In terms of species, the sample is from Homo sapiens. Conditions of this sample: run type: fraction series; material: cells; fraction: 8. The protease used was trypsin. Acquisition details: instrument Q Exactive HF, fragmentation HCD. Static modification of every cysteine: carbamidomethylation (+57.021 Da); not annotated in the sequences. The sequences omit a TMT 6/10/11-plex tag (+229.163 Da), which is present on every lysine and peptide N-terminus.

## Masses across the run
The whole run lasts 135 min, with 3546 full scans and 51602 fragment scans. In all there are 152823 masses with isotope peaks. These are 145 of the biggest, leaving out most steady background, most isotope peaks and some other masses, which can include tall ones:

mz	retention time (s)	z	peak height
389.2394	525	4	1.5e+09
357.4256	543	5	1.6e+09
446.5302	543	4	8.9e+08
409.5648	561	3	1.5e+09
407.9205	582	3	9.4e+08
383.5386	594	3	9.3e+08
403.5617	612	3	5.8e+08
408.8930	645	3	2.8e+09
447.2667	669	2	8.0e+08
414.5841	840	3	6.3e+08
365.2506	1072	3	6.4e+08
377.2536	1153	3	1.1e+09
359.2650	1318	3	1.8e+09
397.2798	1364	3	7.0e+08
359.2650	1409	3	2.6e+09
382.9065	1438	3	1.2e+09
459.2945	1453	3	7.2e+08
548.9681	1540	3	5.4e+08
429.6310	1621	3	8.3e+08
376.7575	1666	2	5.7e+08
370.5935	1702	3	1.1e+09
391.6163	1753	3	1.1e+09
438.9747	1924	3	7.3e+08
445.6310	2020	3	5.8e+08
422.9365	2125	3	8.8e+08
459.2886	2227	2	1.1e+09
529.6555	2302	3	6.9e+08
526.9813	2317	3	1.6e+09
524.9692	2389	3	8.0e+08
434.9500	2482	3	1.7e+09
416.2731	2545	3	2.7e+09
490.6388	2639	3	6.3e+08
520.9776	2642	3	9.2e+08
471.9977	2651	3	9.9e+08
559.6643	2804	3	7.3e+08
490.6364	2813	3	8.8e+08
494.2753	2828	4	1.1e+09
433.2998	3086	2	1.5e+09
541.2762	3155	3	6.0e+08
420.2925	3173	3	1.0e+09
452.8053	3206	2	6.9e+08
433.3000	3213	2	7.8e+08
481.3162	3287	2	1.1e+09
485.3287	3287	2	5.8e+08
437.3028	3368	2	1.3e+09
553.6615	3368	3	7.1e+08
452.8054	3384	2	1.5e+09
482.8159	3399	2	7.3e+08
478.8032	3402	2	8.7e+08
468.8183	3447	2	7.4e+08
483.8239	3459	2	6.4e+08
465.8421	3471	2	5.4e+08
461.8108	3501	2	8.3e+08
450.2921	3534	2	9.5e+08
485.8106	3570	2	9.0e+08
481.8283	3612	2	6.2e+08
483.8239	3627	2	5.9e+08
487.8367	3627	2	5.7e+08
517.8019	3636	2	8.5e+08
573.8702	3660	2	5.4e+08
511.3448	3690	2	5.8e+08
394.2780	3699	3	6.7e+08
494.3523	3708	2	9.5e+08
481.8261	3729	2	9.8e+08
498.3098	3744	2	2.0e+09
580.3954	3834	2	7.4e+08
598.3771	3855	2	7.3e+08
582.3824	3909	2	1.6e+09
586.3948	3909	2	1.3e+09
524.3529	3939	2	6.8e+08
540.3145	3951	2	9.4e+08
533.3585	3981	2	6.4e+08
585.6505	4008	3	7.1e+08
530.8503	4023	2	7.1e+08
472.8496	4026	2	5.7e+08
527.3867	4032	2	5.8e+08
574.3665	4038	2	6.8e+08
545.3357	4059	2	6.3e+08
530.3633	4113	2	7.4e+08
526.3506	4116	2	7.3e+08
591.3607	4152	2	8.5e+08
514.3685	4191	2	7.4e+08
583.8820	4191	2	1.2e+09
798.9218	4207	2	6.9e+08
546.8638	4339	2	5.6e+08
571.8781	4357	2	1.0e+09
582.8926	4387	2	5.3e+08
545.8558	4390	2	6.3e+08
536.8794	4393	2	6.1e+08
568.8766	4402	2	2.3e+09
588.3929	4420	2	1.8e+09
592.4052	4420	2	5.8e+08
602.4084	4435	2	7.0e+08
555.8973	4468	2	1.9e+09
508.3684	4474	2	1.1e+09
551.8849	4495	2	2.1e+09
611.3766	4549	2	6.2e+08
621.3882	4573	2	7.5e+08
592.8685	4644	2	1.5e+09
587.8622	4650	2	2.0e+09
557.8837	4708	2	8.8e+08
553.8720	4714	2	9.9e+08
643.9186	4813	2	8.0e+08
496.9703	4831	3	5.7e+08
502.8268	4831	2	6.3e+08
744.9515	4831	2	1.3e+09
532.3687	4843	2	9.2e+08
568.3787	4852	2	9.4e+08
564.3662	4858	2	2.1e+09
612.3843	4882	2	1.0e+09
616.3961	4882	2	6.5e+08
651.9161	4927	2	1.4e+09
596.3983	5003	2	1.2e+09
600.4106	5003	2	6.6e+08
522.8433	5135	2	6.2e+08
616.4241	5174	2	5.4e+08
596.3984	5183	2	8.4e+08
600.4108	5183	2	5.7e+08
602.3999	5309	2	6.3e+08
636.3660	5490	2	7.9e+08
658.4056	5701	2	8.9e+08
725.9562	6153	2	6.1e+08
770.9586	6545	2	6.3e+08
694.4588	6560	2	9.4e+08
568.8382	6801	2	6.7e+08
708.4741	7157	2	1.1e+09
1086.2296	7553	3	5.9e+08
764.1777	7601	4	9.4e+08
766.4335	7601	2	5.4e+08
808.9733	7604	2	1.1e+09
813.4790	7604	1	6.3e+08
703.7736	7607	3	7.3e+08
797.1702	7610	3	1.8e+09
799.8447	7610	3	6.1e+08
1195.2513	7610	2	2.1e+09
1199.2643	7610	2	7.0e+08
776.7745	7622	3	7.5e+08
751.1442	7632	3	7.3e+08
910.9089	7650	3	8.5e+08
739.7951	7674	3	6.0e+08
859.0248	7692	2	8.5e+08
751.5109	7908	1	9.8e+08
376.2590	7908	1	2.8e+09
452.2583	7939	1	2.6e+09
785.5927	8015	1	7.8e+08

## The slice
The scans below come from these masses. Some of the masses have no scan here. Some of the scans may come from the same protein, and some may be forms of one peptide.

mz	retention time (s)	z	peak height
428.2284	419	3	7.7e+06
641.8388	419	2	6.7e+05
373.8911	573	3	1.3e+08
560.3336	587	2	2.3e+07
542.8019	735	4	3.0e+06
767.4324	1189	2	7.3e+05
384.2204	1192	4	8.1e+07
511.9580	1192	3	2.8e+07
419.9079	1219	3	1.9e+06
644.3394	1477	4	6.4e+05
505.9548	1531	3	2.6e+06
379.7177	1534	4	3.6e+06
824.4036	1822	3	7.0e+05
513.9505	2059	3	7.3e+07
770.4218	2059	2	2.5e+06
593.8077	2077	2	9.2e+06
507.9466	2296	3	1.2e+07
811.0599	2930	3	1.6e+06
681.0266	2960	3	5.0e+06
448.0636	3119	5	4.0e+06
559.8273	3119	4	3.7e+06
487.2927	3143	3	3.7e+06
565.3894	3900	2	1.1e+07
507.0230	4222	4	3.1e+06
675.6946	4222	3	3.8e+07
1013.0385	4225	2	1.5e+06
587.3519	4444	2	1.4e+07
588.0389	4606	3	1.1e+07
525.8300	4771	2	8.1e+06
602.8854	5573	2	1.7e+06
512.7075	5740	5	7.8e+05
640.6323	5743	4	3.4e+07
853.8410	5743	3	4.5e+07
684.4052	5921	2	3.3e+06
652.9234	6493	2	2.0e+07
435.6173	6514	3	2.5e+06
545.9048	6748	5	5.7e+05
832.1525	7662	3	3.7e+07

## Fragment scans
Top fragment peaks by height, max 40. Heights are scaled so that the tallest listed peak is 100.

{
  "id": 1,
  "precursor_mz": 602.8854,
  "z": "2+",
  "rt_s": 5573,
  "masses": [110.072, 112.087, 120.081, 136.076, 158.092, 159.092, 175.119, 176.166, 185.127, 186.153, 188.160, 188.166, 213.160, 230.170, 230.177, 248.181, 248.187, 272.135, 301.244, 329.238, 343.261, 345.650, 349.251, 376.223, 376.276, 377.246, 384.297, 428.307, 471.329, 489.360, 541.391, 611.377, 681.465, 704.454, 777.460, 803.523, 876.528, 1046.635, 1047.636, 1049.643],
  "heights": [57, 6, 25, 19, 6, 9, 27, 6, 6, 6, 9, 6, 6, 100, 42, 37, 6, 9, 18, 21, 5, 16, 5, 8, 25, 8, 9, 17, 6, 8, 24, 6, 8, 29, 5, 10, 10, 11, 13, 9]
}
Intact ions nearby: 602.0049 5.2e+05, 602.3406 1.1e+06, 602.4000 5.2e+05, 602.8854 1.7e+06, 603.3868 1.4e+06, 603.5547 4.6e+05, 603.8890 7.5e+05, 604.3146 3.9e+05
Proposed peptide: VVLYVLNR (0.99)
Ions assigned: 175.119: y1 | 777.460: y6 | 876.528: y7 | 329.238: b1 | 428.307: b2 | 541.391: b3 | 704.454: b4 | 803.523: b5 | 158.092: y1-NH3 | 272.135: y2-NH3 | 301.244: a1 | 376.223: internal VLY | 112.087: imm(R-NH3) | 136.076: imm(Y) | 230.170: cleaved tag

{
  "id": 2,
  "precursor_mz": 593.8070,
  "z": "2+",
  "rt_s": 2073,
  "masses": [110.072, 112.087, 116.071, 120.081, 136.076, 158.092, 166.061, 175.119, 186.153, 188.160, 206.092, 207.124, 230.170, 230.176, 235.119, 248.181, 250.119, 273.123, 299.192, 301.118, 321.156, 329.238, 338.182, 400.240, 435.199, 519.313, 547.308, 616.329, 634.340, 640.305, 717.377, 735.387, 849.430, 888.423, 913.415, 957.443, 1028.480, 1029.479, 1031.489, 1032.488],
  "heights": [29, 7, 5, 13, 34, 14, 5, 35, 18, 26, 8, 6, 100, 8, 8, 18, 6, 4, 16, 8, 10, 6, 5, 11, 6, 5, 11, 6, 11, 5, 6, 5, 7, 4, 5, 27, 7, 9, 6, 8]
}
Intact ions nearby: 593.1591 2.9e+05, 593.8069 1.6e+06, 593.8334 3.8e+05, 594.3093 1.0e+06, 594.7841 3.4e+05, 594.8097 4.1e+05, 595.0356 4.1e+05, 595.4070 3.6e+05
Proposed peptide: S(-h2o)TFSTNYR (0.90)
Ions assigned: 175.119: y1 | 338.182: y2 | 640.305: y5 | 888.423: y7 | 299.192: b1 | 400.240: b2 | 547.308: b3 | 634.340: b4 | 735.387: b5 | 849.430: b6 | 158.092: y1-NH3 | 321.156: y2-NH3 | 435.199: y3-NH3 | 616.329: b4-H2O | 717.377: b5-H2O | 519.313: a3 | 112.087: imm(R-NH3) | 120.081: imm(F) | 136.076: imm(Y) | 230.170: cleaved tag

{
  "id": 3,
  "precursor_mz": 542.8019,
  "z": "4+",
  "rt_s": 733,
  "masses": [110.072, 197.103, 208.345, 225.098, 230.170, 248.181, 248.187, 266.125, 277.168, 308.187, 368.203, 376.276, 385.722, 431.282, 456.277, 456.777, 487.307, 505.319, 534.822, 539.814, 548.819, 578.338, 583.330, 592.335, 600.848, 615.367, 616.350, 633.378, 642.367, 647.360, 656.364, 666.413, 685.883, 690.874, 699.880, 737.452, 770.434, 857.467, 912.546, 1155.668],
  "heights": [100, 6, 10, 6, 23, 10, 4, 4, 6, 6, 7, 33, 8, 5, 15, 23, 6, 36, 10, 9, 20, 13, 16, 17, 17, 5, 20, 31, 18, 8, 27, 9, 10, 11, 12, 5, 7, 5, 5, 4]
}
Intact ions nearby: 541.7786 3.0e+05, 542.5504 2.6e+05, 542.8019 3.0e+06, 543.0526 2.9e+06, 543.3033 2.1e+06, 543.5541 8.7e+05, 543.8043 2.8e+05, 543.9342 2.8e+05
Proposed peptide: SRPLATGPSSQSHQEK (0.99)
Ions assigned: 376.276: y1 | 505.319: y2 | 633.378: y3 | 770.434: y4 | 385.722: y4++ | 857.467: y5 | 912.546: b7 | 456.777: b7++ | 548.819: b9++ | 592.335: b10++ | 656.364: b11++ | 699.880: b12++ | 487.307: y2-H2O | 615.367: y3-H2O | 616.350: y3-NH3 | 308.187: y3-H2O++ | 456.277: b2-NH3 | 277.168: b3-NH3++ | 666.413: b4-NH3 | 737.452: b5-NH3 | 539.814: b9-H2O++ | 583.330: b10-H2O++ | 647.360: b11-H2O++ | 690.874: b12-H2O++ | 197.103: internal SH-CO | 225.098: internal SH | 266.125: internal HQ | 110.072: imm(H) | 230.170: cleaved tag

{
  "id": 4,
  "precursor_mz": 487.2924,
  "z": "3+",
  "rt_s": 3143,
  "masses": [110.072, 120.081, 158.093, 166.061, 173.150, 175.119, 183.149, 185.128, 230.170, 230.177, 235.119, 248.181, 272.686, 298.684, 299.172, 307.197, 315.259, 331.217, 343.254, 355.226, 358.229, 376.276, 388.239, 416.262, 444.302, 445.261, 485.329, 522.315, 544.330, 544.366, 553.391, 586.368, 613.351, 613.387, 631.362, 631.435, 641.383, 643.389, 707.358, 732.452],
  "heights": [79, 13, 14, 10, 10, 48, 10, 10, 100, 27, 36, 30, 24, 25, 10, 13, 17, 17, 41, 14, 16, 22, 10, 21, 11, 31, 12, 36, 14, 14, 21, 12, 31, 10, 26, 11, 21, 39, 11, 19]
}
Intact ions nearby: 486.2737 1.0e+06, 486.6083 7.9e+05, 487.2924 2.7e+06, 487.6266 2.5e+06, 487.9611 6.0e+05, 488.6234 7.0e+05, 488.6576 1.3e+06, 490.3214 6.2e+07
Proposed peptide: QSVSPPIPHLR (0.99)
Ions assigned: 175.119: y1 | 522.315: y4 | 732.452: y6 | 358.229: b1 | 445.261: b2 | 544.330: b3 | 631.362: b4 | 158.093: y1-NH3 | 613.351: b4-H2O | 110.072: imm(H) | 230.170: cleaved tag

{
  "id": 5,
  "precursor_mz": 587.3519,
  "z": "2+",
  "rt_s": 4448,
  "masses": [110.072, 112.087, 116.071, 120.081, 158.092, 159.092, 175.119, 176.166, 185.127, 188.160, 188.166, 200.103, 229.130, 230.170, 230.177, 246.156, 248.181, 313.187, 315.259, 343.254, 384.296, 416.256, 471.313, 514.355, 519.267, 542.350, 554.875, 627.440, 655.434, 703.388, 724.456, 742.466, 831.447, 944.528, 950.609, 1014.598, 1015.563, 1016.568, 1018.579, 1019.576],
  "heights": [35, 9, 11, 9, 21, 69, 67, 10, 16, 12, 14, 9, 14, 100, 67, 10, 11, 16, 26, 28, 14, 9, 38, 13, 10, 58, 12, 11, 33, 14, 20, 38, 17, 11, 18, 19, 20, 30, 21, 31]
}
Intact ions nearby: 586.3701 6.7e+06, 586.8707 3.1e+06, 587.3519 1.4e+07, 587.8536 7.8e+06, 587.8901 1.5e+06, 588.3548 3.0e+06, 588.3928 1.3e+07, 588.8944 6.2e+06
Proposed peptide: LQAISWAR (0.99)
Ions assigned: 175.119: y1 | 246.156: y2 | 519.267: y4 | 703.388: y6 | 831.447: y7 | 343.254: b1 | 471.313: b2 | 542.350: b3 | 655.434: b4 | 742.466: b5 | 158.092: y1-NH3 | 229.130: y2-NH3 | 724.456: b5-H2O | 315.259: a1 | 514.355: a3 | 627.440: a4 | 185.127: internal AI | 200.103: internal QA | 313.187: internal QAI | 112.087: imm(R-NH3) | 159.092: imm(W) | 230.170: cleaved tag

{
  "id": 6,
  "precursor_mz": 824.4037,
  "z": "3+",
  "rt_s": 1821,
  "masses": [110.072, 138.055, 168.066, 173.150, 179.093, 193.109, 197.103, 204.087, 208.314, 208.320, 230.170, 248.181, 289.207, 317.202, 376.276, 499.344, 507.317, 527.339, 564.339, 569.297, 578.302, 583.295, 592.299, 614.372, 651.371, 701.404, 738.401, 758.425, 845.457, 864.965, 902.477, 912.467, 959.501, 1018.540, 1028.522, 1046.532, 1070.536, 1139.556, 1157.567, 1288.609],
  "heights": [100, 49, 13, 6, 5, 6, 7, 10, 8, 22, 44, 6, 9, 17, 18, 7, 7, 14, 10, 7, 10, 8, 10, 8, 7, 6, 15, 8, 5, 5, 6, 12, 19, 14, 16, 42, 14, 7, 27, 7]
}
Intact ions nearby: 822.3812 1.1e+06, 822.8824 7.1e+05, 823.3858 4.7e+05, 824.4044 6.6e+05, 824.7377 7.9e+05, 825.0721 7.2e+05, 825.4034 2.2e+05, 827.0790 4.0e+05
Proposed peptide: SPISSGSGGSHMSGTSSSSGMK (0.99)
Ions assigned: 376.276: y1 | 507.317: y2 | 564.339: y3 | 651.371: y4 | 738.401: y5 | 912.467: y7 | 1070.536: y9 | 1157.567: y10 | 1288.609: y11 | 317.202: b1 | 527.339: b3 | 614.372: b4 | 701.404: b5 | 758.425: b6 | 845.457: b7 | 902.477: b8 | 959.501: b9 | 1046.532: b10 | 592.299: b11++ | 1139.556: y10-H2O | 1028.522: b10-H2O | 583.295: b11-H2O++ | 289.207: a1 | 499.344: a3 | 1018.540: a10 | 110.072: imm(H) | 230.170: cleaved tag

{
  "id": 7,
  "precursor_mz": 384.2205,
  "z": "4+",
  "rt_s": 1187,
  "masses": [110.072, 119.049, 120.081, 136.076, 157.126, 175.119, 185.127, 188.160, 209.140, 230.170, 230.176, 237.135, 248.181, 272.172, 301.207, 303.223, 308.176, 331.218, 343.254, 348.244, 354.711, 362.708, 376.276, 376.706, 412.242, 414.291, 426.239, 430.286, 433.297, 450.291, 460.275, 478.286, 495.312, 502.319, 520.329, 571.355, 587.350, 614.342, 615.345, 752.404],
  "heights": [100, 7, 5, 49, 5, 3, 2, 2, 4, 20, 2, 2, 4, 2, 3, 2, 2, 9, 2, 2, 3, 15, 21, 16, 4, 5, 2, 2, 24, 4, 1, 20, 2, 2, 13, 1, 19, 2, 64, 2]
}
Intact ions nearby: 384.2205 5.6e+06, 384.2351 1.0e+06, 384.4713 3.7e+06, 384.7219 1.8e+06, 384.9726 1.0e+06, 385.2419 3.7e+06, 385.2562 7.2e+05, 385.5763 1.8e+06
Proposed peptide: TFHHVYSGK (0.99)
Ions assigned: 376.276: y1 | 433.297: y2 | 520.329: y3 | 331.218: b1 | 478.286: b2 | 615.345: b3 | 308.176: b3++ | 752.404: b4 | 376.706: b4++ | 426.239: b5++ | 502.319: y3-H2O | 460.275: b2-H2O | 303.223: a1 | 450.291: a2 | 587.350: a3 | 209.140: internal HV-CO | 237.135: internal HV | 110.072: imm(H) | 120.081: imm(F) | 136.076: imm(Y) | 230.170: cleaved tag

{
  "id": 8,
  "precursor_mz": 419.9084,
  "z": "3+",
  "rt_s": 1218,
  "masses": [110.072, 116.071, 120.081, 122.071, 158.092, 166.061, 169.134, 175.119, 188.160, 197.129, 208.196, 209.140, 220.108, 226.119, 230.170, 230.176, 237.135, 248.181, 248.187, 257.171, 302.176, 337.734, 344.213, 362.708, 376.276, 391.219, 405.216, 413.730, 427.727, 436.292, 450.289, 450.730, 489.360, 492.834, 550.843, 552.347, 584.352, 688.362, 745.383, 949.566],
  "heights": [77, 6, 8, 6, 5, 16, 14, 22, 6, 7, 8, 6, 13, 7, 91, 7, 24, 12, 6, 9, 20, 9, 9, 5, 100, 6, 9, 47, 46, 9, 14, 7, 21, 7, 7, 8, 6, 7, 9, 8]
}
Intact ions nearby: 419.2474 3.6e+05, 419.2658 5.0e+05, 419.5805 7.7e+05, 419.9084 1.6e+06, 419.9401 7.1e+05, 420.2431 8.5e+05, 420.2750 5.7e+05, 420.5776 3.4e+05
Proposed peptide: NFS(-h2o)AGGHK (0.85); anything else (0.15)
Ions assigned: 376.276: y1 | 257.171: y2++ | 344.213: b1 | 688.362: b5 | 745.383: b6 | 552.347: y3-H2O | 110.072: imm(H) | 120.081: imm(F) | 230.170: cleaved tag

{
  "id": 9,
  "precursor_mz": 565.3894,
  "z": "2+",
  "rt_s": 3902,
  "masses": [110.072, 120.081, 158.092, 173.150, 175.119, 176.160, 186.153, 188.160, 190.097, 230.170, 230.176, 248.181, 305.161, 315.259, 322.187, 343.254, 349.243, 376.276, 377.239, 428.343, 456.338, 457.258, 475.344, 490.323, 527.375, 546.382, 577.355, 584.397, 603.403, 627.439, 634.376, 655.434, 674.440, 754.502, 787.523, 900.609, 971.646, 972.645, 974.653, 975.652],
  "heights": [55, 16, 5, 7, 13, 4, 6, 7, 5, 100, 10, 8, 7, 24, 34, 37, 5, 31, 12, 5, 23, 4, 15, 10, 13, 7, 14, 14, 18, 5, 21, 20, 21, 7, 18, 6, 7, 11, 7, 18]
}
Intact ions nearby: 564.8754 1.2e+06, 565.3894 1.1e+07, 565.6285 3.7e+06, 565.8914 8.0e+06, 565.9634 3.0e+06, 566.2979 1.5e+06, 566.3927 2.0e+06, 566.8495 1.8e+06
Proposed peptide: LLAGAVK (0.99)
Ions assigned: 376.276: y1 | 475.344: y2 | 546.382: y3 | 603.403: y4 | 674.440: y5 | 787.523: y6 | 343.254: b1 | 456.338: b2 | 527.375: b3 | 584.397: b4 | 655.434: b5 | 754.502: b6 | 315.259: a1 | 428.343: a2 | 627.439: a5 | 230.170: cleaved tag

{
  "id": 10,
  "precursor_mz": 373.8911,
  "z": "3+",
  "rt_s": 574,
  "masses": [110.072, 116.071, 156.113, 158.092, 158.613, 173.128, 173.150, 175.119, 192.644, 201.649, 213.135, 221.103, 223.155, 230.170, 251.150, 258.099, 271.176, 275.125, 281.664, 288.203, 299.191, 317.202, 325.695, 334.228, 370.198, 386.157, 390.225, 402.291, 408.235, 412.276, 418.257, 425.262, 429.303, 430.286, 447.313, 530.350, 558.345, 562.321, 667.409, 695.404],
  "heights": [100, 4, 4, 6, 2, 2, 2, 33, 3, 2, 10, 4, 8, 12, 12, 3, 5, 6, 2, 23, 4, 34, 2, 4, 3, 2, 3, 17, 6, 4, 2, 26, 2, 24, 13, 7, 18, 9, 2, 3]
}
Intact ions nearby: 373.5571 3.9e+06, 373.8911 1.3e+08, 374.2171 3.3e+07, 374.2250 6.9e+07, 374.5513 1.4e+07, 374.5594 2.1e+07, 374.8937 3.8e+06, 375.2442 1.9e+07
Proposed peptide: SIQHHLR (0.99)
Ions assigned: 175.119: y1 | 288.203: y2 | 425.262: y3 | 213.135: y3++ | 562.321: y4 | 281.664: y4++ | 317.202: b1 | 430.286: b2 | 558.345: b3 | 695.404: b4 | 158.092: y1-NH3 | 271.176: y2-NH3 | 408.235: y3-NH3 | 412.276: b2-H2O | 402.291: a2 | 530.350: a3 | 667.409: a4 | 223.155: internal HL-CO | 251.150: internal HL | 275.125: internal HH | 110.072: imm(H) | 230.170: cleaved tag

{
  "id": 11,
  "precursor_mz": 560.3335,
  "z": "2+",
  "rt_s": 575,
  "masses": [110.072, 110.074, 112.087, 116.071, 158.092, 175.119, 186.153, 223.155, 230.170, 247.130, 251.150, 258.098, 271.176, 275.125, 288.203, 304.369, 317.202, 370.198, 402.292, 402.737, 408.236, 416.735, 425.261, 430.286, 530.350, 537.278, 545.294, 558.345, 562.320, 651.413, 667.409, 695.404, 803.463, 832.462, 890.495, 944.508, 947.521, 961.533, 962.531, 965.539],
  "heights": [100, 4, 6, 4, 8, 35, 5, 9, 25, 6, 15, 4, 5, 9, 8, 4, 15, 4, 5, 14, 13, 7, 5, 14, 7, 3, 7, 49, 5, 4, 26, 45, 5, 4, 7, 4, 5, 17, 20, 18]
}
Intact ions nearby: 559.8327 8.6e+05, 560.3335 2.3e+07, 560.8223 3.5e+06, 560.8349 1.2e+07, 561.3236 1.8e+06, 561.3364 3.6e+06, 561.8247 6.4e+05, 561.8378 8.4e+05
Same neutral mass as scan 10, at another charge and at about the same time. Shared peaks include that scan's b1, b2, b3, b4, y1, y2, y3 and y4.
Proposed peptide: SIQHHLR (0.99)
Ions assigned: 175.119: y1 | 288.203: y2 | 425.261: y3 | 562.320: y4 | 803.463: y6 | 317.202: b1 | 430.286: b2 | 558.345: b3 | 695.404: b4 | 832.462: b5 | 416.735: b5++ | 158.092: y1-NH3 | 271.176: y2-NH3 | 408.236: y3-NH3 | 545.294: y4-NH3 | 402.292: a2 | 530.350: a3 | 667.409: a4 | 223.155: internal HL-CO | 247.130: internal HH-CO | 251.150: internal HL | 275.125: internal HH | 110.072: imm(H) | 112.087: imm(R-NH3) | 230.170: cleaved tag

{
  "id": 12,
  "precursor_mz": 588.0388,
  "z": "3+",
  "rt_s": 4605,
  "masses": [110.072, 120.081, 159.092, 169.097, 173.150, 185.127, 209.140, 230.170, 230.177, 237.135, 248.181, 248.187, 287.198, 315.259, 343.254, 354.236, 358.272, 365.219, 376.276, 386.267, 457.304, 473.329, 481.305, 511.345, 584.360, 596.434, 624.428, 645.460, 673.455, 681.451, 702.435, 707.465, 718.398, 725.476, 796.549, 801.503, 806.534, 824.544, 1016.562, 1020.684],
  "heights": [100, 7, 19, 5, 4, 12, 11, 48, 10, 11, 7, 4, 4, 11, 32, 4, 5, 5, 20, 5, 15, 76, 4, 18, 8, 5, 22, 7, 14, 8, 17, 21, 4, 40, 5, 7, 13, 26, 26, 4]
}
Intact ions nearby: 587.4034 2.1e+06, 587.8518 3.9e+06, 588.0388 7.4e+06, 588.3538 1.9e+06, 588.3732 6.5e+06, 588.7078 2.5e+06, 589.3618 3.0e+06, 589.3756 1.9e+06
Proposed peptide: LPALTVHVTQPK (0.99)
Ions assigned: 376.276: y1 | 473.329: y2 | 702.435: y4 | 801.503: y5 | 343.254: b1 | 511.345: b3 | 624.428: b4 | 725.476: b5 | 824.544: b6 | 481.305: b7++ | 584.360: y3-NH3 | 707.465: b5-H2O | 806.534: b6-H2O | 315.259: a1 | 596.434: a4 | 796.549: a6 | 169.097: internal PA | 185.127: internal AL | 209.140: internal VH-CO | 237.135: internal VH | 110.072: imm(H) | 230.170: cleaved tag

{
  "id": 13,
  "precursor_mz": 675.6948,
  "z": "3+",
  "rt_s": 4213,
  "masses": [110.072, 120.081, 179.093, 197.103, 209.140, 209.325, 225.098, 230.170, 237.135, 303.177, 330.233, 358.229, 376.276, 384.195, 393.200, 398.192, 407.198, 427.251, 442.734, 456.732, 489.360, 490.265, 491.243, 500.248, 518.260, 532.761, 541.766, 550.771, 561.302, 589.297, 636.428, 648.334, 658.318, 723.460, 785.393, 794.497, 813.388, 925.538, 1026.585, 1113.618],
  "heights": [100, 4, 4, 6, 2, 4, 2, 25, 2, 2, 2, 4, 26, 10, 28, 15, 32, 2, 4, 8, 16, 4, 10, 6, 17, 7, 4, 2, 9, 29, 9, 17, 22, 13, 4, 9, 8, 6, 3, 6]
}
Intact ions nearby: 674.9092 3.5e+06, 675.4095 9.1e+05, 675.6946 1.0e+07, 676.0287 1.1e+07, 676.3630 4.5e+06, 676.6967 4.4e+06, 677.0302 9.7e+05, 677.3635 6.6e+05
Proposed peptide: GACASHVSTMASFLK (0.99)
Ions assigned: 376.276: y1 | 489.360: y2 | 636.428: y3 | 723.460: y4 | 794.497: y5 | 925.538: y6 | 1026.585: y7 | 1113.618: y8 | 358.229: b2 | 518.260: b3 | 589.297: b4 | 813.388: b6 | 407.198: b6++ | 456.732: b7++ | 500.248: b8++ | 550.771: b9++ | 658.318: b5-H2O | 398.192: b6-H2O++ | 491.243: b8-H2O++ | 541.766: b9-H2O++ | 330.233: a2 | 490.265: a3 | 561.302: a4 | 785.393: a6 | 197.103: internal SH-CO | 209.140: internal HV-CO | 225.098: internal SH | 237.135: internal HV | 110.072: imm(H) | 120.081: imm(F) | 230.170: cleaved tag

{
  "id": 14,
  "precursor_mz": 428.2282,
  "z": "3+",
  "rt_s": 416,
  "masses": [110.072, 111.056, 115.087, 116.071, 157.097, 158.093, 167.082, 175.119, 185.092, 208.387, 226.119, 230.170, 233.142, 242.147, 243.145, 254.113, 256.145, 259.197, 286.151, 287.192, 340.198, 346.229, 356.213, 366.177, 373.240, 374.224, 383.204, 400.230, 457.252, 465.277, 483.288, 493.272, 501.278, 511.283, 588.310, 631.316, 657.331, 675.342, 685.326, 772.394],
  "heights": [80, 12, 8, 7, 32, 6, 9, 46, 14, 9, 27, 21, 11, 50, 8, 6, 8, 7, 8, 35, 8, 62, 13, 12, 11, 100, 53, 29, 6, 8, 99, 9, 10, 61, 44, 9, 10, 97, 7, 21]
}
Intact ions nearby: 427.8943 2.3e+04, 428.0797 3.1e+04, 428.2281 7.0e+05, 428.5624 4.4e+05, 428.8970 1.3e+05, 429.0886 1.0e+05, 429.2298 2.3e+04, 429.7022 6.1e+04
Proposed peptide: GSHPSSTPQR (0.99)
Ions assigned: 175.119: y1 | 400.230: y3 | 501.278: y4 | 588.310: y5 | 675.342: y6 | 772.394: y7 | 287.192: b1 | 374.224: b2 | 511.283: b3 | 256.145: b3++ | 158.093: y1-NH3 | 286.151: y2-NH3 | 383.204: y3-NH3 | 657.331: y6-H2O | 356.213: b2-H2O | 493.272: b3-H2O | 259.197: a1 | 346.229: a2 | 483.288: a3 | 157.097: internal PS-CO | 167.082: internal PS-H2O | 185.092: internal PS | 226.119: internal PQ | 110.072: imm(H) | 230.170: cleaved tag

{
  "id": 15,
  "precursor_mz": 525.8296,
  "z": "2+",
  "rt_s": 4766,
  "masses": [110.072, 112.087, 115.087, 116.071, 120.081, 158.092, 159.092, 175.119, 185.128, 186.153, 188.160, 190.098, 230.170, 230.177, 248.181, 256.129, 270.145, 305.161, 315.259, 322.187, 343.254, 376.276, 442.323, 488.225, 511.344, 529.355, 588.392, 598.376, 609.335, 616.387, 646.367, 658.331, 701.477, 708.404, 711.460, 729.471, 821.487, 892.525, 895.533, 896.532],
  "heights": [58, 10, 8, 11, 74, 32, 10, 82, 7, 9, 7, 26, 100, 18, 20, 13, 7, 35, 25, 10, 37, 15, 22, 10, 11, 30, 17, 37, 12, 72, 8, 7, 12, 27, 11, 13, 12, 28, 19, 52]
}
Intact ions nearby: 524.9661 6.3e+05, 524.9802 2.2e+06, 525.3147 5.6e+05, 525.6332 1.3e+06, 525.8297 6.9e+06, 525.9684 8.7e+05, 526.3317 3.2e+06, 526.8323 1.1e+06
Proposed peptide: IVSSIFR (0.99)
Ions assigned: 175.119: y1 | 322.187: y2 | 609.335: y5 | 708.404: y6 | 343.254: b1 | 442.323: b2 | 529.355: b3 | 616.387: b4 | 729.471: b5 | 158.092: y1-NH3 | 305.161: y2-NH3 | 511.344: b3-H2O | 598.376: b4-H2O | 711.460: b5-H2O | 315.259: a1 | 588.392: a4 | 701.477: a5 | 112.087: imm(R-NH3) | 120.081: imm(F) | 230.170: cleaved tag

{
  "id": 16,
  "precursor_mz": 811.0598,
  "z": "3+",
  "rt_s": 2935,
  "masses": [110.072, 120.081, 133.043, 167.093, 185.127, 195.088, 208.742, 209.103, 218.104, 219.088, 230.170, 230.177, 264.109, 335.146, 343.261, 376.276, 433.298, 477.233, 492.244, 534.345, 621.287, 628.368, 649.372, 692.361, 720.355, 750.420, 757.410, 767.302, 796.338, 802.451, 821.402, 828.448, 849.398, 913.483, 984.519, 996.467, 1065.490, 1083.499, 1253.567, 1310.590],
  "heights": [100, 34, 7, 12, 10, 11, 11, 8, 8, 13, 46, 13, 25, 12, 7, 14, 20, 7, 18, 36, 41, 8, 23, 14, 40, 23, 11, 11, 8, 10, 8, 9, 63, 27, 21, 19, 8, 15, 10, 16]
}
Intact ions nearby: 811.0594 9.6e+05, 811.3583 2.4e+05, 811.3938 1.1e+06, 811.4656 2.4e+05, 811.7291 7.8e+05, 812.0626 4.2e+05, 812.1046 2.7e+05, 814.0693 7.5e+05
Proposed peptide: SCSGVEFSTS(-h2o)GHAYTDTGK (0.60); SCSGVEFST(-h2o)SGHAYTDTGK (0.20); SCSGVEFS(-h2o)TSGHAYTDTGK (0.10)
Ions assigned for the leading candidate: 376.276: y1 | 433.298: y2 | 534.345: y3 | 649.372: y4 | 750.420: y5 | 913.483: y6 | 984.519: y7 | 477.233: b2 | 621.287: b4 | 720.355: b5 | 849.398: b6 | 996.467: b7 | 1083.499: b8 | 1253.567: b10 | 1310.590: b11 | 1065.490: b8-H2O | 692.361: a5 | 821.402: a6 | 167.093: internal GH-CO | 195.088: internal GH | 209.103: internal HA | 264.109: internal S(-h2o)GH | 335.146: internal S(-h2o)GHA | 110.072: imm(H) | 120.081: imm(F) | 133.043: imm(C(cam)) | 230.170: cleaved tag

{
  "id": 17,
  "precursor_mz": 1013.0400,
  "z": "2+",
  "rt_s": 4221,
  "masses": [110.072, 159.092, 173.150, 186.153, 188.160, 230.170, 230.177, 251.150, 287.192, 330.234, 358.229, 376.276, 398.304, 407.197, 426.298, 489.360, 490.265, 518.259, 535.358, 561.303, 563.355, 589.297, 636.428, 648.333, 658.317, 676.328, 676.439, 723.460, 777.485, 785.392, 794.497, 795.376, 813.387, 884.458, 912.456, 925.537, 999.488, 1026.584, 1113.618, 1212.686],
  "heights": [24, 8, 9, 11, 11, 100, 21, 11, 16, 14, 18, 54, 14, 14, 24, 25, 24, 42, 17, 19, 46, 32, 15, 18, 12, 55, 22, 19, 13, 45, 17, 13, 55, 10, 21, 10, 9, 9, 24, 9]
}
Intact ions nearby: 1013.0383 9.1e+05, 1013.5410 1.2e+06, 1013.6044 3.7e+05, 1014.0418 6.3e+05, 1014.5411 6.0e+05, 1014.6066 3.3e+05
Same neutral mass as scan 13, in a different charge state and at about the same time. The peaks in common include scan 13's y1, y2, y3, y4, y5, y6, y7 and y8.
Proposed peptide: GACASHVSTMASFLK (0.99)
Ions assigned: 376.276: y1 | 489.360: y2 | 636.428: y3 | 723.460: y4 | 794.497: y5 | 925.537: y6 | 1026.584: y7 | 1113.618: y8 | 1212.686: y9 | 287.192: b1 | 358.229: b2 | 518.259: b3 | 589.297: b4 | 676.328: b5 | 813.387: b6 | 912.456: b7 | 999.488: b8 | 658.317: b5-H2O | 795.376: b6-H2O | 330.234: a2 | 490.265: a3 | 561.303: a4 | 648.333: a5 | 785.392: a6 | 884.458: a7 | 110.072: imm(H) | 230.170: cleaved tag

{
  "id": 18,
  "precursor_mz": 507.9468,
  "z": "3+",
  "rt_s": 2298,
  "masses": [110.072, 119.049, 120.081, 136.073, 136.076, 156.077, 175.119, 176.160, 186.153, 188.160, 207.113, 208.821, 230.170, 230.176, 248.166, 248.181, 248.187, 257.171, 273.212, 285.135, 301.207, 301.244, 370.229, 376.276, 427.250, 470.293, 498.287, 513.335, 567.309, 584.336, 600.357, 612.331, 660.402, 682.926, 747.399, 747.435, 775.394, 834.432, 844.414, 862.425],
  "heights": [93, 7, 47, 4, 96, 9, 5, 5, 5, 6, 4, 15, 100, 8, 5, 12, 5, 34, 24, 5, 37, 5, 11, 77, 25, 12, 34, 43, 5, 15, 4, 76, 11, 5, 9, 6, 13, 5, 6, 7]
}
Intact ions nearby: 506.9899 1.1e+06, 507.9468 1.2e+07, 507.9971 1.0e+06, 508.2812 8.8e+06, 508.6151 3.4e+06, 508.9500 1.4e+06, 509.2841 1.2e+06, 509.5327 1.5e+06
Proposed peptide: AS(-h2o)GANYSFHK (0.90)
Ions assigned: 376.276: y1 | 513.335: y2 | 257.171: y2++ | 660.402: y3 | 747.435: y4 | 301.207: b1 | 370.229: b2 | 427.250: b3 | 498.287: b4 | 612.331: b5 | 775.394: b6 | 862.425: b7 | 844.414: b7-H2O | 273.212: a1 | 470.293: a4 | 584.336: a5 | 747.399: a6 | 834.432: a7 | 285.135: internal FH | 110.072: imm(H) | 120.081: imm(F) | 136.076: imm(Y) | 230.170: cleaved tag

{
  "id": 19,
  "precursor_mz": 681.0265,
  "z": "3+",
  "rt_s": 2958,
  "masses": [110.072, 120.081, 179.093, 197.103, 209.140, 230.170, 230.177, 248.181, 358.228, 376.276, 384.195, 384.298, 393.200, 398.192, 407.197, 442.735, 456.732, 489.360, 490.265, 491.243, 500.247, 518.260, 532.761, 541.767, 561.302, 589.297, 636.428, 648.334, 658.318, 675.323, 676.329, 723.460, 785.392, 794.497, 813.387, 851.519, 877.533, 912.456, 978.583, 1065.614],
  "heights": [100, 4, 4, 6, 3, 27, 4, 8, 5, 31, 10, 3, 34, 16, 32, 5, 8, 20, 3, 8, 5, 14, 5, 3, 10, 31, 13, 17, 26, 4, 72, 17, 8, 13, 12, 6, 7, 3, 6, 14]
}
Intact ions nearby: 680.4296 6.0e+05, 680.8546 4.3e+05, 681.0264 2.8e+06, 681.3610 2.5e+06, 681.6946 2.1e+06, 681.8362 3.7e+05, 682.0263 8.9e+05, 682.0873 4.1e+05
Compared with scan 17, the neutral mass is about 15.99 Da heavier. Recurring here: that scan's b5, b6, b7, y1, y2, y3, y4 and y5.
Proposed peptide: GACASHVSTM(ox)ASFLK (0.99)
Ions assigned: 376.276: y1 | 489.360: y2 | 636.428: y3 | 723.460: y4 | 794.497: y5 | 358.228: b2 | 518.260: b3 | 589.297: b4 | 676.329: b5 | 813.387: b6 | 407.197: b6++ | 912.456: b7 | 456.732: b7++ | 500.247: b8++ | 877.533: y6-CH4SO | 978.583: y7-CH4SO | 1065.614: y8-CH4SO | 658.318: b5-H2O | 398.192: b6-H2O++ | 491.243: b8-H2O++ | 541.767: b9-H2O++ | 490.265: a3 | 561.302: a4 | 648.334: a5 | 785.392: a6 | 110.072: imm(H) | 120.081: imm(F) | 230.170: cleaved tag

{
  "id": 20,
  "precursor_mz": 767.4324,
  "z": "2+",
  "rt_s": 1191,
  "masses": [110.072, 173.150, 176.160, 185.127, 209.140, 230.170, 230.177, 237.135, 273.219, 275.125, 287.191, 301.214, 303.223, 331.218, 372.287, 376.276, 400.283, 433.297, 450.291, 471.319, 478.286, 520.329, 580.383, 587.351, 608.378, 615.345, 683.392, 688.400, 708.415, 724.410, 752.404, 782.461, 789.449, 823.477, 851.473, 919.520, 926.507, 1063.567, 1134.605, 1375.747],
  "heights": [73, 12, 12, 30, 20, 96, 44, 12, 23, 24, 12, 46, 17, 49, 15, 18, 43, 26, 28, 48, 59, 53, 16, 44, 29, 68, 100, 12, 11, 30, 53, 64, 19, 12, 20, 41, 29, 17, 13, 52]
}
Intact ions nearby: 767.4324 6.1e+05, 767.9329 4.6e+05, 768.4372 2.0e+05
Same neutral mass as scan 7, in a different charge state and at about the same time. The peaks in common include that scan's b1, b2, b3, b4, y1, y2 and y3.
Proposed peptide: TFHHVYSGK (0.99)
Ions assigned: 376.276: y1 | 433.297: y2 | 520.329: y3 | 683.392: y4 | 782.461: y5 | 919.520: y6 | 331.218: b1 | 478.286: b2 | 615.345: b3 | 752.404: b4 | 851.473: b5 | 303.223: a1 | 450.291: a2 | 587.351: a3 | 724.410: a4 | 823.477: a5 | 209.140: internal HV-CO | 237.135: internal HV | 275.125: internal HH | 110.072: imm(H) | 230.170: cleaved tag

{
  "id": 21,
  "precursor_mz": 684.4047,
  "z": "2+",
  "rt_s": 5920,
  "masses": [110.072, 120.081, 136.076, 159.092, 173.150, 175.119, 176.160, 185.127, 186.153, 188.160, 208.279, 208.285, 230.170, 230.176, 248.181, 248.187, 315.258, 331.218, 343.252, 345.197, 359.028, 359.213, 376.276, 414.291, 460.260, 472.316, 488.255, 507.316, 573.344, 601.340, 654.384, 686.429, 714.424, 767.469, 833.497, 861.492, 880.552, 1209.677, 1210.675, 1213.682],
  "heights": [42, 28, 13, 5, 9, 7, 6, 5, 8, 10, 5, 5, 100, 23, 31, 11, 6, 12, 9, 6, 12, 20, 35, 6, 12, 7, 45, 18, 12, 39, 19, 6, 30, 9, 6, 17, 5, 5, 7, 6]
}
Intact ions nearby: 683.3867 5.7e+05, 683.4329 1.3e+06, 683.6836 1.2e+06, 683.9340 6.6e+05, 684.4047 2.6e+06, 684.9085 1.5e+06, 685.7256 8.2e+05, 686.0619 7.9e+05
Proposed peptide: EELLFMK (0.99)
Ions assigned: 376.276: y1 | 507.316: y2 | 654.384: y3 | 767.469: y4 | 880.552: y5 | 359.213: b1 | 488.255: b2 | 601.340: b3 | 714.424: b4 | 861.492: b5 | 331.218: a1 | 460.260: a2 | 573.344: a3 | 686.429: a4 | 833.497: a5 | 120.081: imm(F) | 230.170: cleaved tag

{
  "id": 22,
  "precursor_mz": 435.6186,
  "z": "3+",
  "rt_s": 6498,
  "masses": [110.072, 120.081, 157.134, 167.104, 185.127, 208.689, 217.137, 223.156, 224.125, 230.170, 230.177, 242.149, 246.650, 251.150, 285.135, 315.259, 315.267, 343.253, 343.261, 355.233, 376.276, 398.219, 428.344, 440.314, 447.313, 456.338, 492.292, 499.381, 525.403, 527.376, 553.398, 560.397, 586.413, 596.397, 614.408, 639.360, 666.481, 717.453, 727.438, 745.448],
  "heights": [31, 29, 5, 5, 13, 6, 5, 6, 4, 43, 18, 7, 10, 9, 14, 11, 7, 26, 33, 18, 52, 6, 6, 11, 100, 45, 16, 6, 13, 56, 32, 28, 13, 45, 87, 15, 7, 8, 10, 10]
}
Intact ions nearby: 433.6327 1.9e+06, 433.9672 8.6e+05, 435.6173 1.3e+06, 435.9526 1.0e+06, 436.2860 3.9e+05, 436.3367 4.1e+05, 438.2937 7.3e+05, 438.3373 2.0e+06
Proposed peptide: LLASMLAK (0.99)
Ions assigned: 376.276: y1 | 447.313: y2 | 560.397: y3 | 343.253: b1 | 456.338: b2 | 527.376: b3 | 614.408: b4 | 745.448: b5 | 596.397: b4-H2O | 727.438: b5-H2O | 315.259: a1 | 428.344: a2 | 499.381: a3 | 586.413: a4 | 717.453: a5 | 157.134: internal LA-CO | 185.127: internal LA | 230.170: cleaved tag

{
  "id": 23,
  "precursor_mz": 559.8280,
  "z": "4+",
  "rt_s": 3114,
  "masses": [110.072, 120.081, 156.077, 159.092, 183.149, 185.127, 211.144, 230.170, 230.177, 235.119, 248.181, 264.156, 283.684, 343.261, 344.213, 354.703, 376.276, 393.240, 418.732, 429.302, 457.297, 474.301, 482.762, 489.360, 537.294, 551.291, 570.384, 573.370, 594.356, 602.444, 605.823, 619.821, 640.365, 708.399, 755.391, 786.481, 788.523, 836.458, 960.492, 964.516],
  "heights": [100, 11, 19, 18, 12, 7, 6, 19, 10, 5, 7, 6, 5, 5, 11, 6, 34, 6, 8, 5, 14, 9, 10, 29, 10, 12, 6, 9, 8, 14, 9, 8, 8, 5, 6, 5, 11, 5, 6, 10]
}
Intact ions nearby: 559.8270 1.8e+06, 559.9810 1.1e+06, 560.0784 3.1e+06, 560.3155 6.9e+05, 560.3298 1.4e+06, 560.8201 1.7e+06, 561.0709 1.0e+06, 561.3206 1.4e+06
Proposed peptide: NLHNQQHHPLWLIK (0.99)
Ions assigned: 376.276: y1 | 489.360: y2 | 602.444: y3 | 788.523: y4 | 344.213: b1 | 457.297: b2 | 594.356: b3 | 708.399: b4 | 354.703: b4++ | 836.458: b5 | 418.732: b5++ | 964.516: b6 | 482.762: b6++ | 551.291: b7++ | 619.821: b8++ | 429.302: a2 | 183.149: internal PL-CO | 211.144: internal PL | 235.119: internal HP | 110.072: imm(H) | 159.092: imm(W) | 230.170: cleaved tag

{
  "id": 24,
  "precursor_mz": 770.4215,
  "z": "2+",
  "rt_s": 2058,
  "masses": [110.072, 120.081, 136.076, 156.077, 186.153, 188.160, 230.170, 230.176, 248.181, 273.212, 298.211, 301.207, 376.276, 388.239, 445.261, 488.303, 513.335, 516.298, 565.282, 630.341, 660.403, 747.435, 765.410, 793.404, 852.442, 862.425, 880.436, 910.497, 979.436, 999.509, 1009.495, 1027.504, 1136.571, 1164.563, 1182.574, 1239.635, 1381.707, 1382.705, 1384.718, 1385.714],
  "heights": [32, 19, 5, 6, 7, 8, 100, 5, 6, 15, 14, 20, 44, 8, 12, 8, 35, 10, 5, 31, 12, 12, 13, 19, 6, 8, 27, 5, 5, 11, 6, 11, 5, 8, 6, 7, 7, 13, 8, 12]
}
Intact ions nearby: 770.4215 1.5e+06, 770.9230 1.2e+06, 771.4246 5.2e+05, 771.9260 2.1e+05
Against scan 18, this peptide measures about 18.01 Da heavier. The peaks in common include that scan's b1, y1, y2, y3 and y4. Shifted by that mass: that scan's b2 to 388.239, b3 to 445.261, b4 to 516.298, b5 to 630.341, b6 to 793.404.
Proposed peptide: ASGANYSFHK (0.99)
Ions assigned: 376.276: y1 | 513.335: y2 | 660.403: y3 | 747.435: y4 | 910.497: y5 | 1239.635: y9 | 301.207: b1 | 388.239: b2 | 445.261: b3 | 516.298: b4 | 630.341: b5 | 793.404: b6 | 880.436: b7 | 1027.504: b8 | 1164.563: b9 | 862.425: b7-H2O | 1009.495: b8-H2O | 273.212: a1 | 488.303: a4 | 765.410: a6 | 852.442: a7 | 999.509: a8 | 1136.571: a9 | 110.072: imm(H) | 120.081: imm(F) | 136.076: imm(Y) | 230.170: cleaved tag

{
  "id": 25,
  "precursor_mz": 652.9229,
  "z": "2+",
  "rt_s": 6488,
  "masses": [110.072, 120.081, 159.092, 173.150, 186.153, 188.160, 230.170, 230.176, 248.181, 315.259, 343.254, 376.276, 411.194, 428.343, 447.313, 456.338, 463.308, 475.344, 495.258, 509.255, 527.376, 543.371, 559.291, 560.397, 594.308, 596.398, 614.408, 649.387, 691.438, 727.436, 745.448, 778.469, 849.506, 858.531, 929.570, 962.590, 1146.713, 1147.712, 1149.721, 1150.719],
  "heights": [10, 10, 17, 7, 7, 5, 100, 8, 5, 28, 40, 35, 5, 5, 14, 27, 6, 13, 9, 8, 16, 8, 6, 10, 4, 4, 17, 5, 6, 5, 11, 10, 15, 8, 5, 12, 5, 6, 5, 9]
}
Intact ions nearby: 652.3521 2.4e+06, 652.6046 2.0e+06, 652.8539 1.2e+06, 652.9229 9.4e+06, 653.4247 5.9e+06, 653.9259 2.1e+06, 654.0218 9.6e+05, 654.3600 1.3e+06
The same neutral mass as scan 22, in a different charge state and at about the same time. The peaks in common include scan 22's b1, b2, b3, b4, b5, y1, y2 and y3.
Proposed peptide: LLASMLAK (0.99)
Ions assigned: 376.276: y1 | 447.313: y2 | 560.397: y3 | 691.438: y4 | 778.469: y5 | 849.506: y6 | 962.590: y7 | 343.254: b1 | 456.338: b2 | 527.376: b3 | 614.408: b4 | 745.448: b5 | 858.531: b6 | 929.570: b7 | 543.371: y3-NH3 | 596.398: b4-H2O | 727.436: b5-H2O | 315.259: a1 | 428.343: a2 | 230.170: cleaved tag

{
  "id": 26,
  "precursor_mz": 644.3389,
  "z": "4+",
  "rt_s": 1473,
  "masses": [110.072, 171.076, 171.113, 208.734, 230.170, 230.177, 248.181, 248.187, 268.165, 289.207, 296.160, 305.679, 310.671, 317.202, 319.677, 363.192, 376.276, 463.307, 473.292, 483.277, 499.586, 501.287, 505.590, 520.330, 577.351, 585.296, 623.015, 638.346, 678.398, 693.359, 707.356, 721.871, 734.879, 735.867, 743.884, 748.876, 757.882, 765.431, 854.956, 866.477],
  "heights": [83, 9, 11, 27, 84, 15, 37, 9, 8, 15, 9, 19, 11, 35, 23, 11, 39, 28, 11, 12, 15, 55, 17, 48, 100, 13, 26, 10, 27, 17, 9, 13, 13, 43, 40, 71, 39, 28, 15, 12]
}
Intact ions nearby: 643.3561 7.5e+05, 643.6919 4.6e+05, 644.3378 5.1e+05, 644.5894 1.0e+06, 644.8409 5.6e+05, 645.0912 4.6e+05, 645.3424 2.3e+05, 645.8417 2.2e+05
Proposed peptide: SPSHSSSNRPFTPPTSTGGSK (0.99)
Ions assigned: 376.276: y1 | 463.307: y2 | 520.330: y3 | 577.351: y4 | 678.398: y5 | 765.431: y6 | 866.477: y7 | 317.202: b1 | 501.287: b3 | 638.346: b4 | 319.677: b4++ | 363.192: b5++ | 585.296: b9++ | 707.356: b11++ | 757.882: b12++ | 505.590: b12+++ | 483.277: b3-H2O | 310.671: b4-H2O++ | 748.876: b12-H2O++ | 289.207: a1 | 473.292: a3 | 296.160: internal TPP | 110.072: imm(H) | 230.170: cleaved tag

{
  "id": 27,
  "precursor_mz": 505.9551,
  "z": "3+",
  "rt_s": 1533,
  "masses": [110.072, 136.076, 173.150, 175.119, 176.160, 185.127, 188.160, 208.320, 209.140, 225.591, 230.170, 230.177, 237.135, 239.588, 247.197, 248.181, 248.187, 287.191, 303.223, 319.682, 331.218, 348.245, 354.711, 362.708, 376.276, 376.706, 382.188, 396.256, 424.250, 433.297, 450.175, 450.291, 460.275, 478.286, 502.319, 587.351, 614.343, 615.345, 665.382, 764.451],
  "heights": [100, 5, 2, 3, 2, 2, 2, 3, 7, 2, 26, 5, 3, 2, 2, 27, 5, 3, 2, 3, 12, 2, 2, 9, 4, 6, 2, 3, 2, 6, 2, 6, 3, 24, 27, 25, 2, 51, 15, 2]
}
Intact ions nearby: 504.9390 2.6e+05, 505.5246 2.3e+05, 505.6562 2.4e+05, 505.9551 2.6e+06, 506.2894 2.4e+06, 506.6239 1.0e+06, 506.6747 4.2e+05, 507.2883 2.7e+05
Compared with scan 20, this peptide measures about 18.01 Da lighter. Recurring here: that scan's b1, b2, b3, y1 and y2. Shifted by that mass: scan 20's y3 to 502.319, y4 to 665.382, y5 to 764.451.
Proposed peptide: TFHHVYS(-h2o)GK (0.90)
Ions assigned: 376.276: y1 | 433.297: y2 | 502.319: y3 | 665.382: y4 | 764.451: y5 | 331.218: b1 | 478.286: b2 | 615.345: b3 | 376.706: b4++ | 460.275: b2-H2O | 303.223: a1 | 450.291: a2 | 587.351: a3 | 209.140: internal HV-CO | 237.135: internal HV | 110.072: imm(H) | 136.076: imm(Y) | 230.170: cleaved tag

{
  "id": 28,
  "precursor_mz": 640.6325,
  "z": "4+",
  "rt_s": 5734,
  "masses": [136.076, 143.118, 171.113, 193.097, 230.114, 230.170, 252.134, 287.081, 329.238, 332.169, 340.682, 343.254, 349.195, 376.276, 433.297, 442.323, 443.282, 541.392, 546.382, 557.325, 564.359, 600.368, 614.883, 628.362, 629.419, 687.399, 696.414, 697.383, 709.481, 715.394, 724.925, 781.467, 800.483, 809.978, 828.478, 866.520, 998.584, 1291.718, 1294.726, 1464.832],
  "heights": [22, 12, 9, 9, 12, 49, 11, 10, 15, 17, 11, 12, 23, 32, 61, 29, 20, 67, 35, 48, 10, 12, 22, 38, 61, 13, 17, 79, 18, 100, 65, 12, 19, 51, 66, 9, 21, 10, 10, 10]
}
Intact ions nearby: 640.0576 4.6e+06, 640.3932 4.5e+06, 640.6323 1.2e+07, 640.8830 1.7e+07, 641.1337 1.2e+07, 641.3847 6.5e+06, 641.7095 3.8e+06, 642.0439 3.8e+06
Proposed peptide: VNNASLIGLGYTQTLRPGVK (0.98)
Ions assigned: 376.276: y1 | 629.419: y4 | 564.359: y8++ | 614.883: y9++ | 696.414: y10++ | 724.925: y11++ | 781.467: y12++ | 809.978: y13++ | 866.520: y14++ | 329.238: b1 | 443.282: b2 | 557.325: b3 | 628.362: b4 | 715.394: b5 | 828.478: b6 | 998.584: b8 | 697.383: b5-H2O | 600.368: a4 | 687.399: a5 | 800.483: a6 | 143.118: internal IG-CO | 171.113: internal IG | 230.114: internal TQ | 136.076: imm(Y) | 230.170: cleaved tag

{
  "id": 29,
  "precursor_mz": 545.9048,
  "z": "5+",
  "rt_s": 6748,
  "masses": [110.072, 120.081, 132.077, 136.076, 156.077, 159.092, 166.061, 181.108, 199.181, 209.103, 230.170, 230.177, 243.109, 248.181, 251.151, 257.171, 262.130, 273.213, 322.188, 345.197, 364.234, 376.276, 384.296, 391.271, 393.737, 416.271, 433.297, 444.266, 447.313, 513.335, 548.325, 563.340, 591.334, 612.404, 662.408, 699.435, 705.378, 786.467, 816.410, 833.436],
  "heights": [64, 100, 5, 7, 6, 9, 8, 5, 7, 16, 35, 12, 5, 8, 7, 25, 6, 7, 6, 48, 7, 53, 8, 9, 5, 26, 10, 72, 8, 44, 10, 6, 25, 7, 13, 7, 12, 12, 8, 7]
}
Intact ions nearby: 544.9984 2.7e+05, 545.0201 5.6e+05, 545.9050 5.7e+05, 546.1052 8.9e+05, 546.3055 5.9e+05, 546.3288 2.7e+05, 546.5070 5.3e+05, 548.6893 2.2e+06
Proposed peptide: DVFNQLLIHAALNCTSSVHK (0.99)
Ions assigned: 376.276: y1 | 513.335: y2 | 257.171: y2++ | 612.404: y3 | 699.435: y4 | 786.467: y5 | 393.737: y5++ | 345.197: b1 | 444.266: b2 | 591.334: b3 | 705.378: b4 | 833.436: b5 | 816.410: b5-NH3 | 416.271: a2 | 563.340: a3 | 181.108: internal HA-CO | 209.103: internal HA | 243.109: internal NQ | 251.151: internal IH | 322.188: internal IHA | 364.234: internal LIH | 110.072: imm(H) | 120.081: imm(F) | 230.170: cleaved tag

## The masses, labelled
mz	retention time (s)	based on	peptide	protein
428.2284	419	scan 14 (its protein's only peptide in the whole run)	GSHPSSTPQR	SPATA20 (rests on one peptide)
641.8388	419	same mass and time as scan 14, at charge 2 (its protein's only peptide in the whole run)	GSHPSSTPQR	SPATA20 (rests on one peptide)
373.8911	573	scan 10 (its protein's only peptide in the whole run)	SIQHHLR	VTA1 (rests on one peptide)
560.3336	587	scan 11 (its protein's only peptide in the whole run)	SIQHHLR	VTA1 (rests on one peptide)
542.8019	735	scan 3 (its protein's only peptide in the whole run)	SRPLATGPSSQSHQEK	UIMC1 (rests on one peptide)
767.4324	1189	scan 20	TFHHVYSGK	DDX21
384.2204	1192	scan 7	TFHHVYSGK	DDX21
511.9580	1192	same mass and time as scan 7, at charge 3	TFHHVYSGK	DDX21
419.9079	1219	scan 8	NFS(-h2o)AGGHK	VDAC3
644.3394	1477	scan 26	SPSHSSSNRPFTPPTSTGGSK	MED1
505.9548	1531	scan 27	TFHHVYS(-h2o)GK	DDX21
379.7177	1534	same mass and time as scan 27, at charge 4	TFHHVYS(-h2o)GK	DDX21
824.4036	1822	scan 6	SPISSGSGGSHMSGTSSSSGMK	MED1
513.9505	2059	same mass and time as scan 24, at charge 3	ASGANYSFHK	DBNL
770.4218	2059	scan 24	ASGANYSFHK	DBNL
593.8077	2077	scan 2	S(-h2o)TFSTNYR	KRT18 (or a close relative)
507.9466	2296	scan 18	AS(-h2o)GANYSFHK	DBNL
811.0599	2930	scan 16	SCSGVEFSTS(-h2o)GHAYTDTGK (site uncertain)	VDAC3
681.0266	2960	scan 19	GACASHVSTM(ox)ASFLK	DBNL
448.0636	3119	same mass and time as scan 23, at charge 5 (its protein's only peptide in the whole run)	NLHNQQHHPLWLIK	FARS2 (rests on one peptide)
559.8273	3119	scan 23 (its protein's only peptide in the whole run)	NLHNQQHHPLWLIK	FARS2 (rests on one peptide)
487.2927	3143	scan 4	QSVSPPIPHLR	TBC1D9B
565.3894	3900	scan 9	LLAGAVK	PSME3IP1
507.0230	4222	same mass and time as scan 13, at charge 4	GACASHVSTMASFLK	DBNL
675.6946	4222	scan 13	GACASHVSTMASFLK	DBNL
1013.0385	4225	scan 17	GACASHVSTMASFLK	DBNL
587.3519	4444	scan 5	LQAISWAR	CTPS2
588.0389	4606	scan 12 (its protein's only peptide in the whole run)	LPALTVHVTQPK	PSAP (rests on one peptide)
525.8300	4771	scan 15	IVSSIFR	PSME3IP1
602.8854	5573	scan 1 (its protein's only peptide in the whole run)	VVLYVLNR	FAM169A (rests on one peptide)
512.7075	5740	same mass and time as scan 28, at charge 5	VNNASLIGLGYTQTLRPGVK	VDAC3
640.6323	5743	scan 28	VNNASLIGLGYTQTLRPGVK	VDAC3
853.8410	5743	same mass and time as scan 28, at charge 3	VNNASLIGLGYTQTLRPGVK	VDAC3
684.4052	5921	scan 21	EELLFMK	KRT18 (or a close relative)
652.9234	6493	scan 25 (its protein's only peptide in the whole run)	LLASMLAK	PRPSAP1 (rests on one peptide)
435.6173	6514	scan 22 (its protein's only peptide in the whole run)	LLASMLAK	PRPSAP1 (rests on one peptide)
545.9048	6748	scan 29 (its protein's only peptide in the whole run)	DVFNQLLIHAALNCTSSVHK	TTC38 (rests on one peptide)
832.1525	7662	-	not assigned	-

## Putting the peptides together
- Scans 2 and 21: 2 peptides of Keratin, type I cytoskeletal 18 (KRT18, P05783). These scans cover residues 7-14 and 208-214 of its 430 residues.
- Scans 6 and 26: 2 peptides of Mediator of RNA polymerase II transcription subunit 1 (MED1, Q15648). These scans cover residues 1021-1041 and 1223-1244 of its 1581 residues.
- Scans 8, 16 and 28: 3 peptides of Non-selective voltage-gated ion channel VDAC3 (VDAC3, Q9Y277). These scans cover residues 35-53, 237-256 and 267-274 of its 283 residues.
- Scans 9 and 15: 2 peptides of PSME3-interacting protein (PSME3IP1, Q9GZU8). These scans cover residues 152-158 and 240-246 of its 254 residues.
- Scans 13, 17, 18, 19 and 24: 2 peptides of Drebrin-like protein (DBNL, Q9UJU6). These scans cover residues 95-109 and 135-144 of its 430 residues.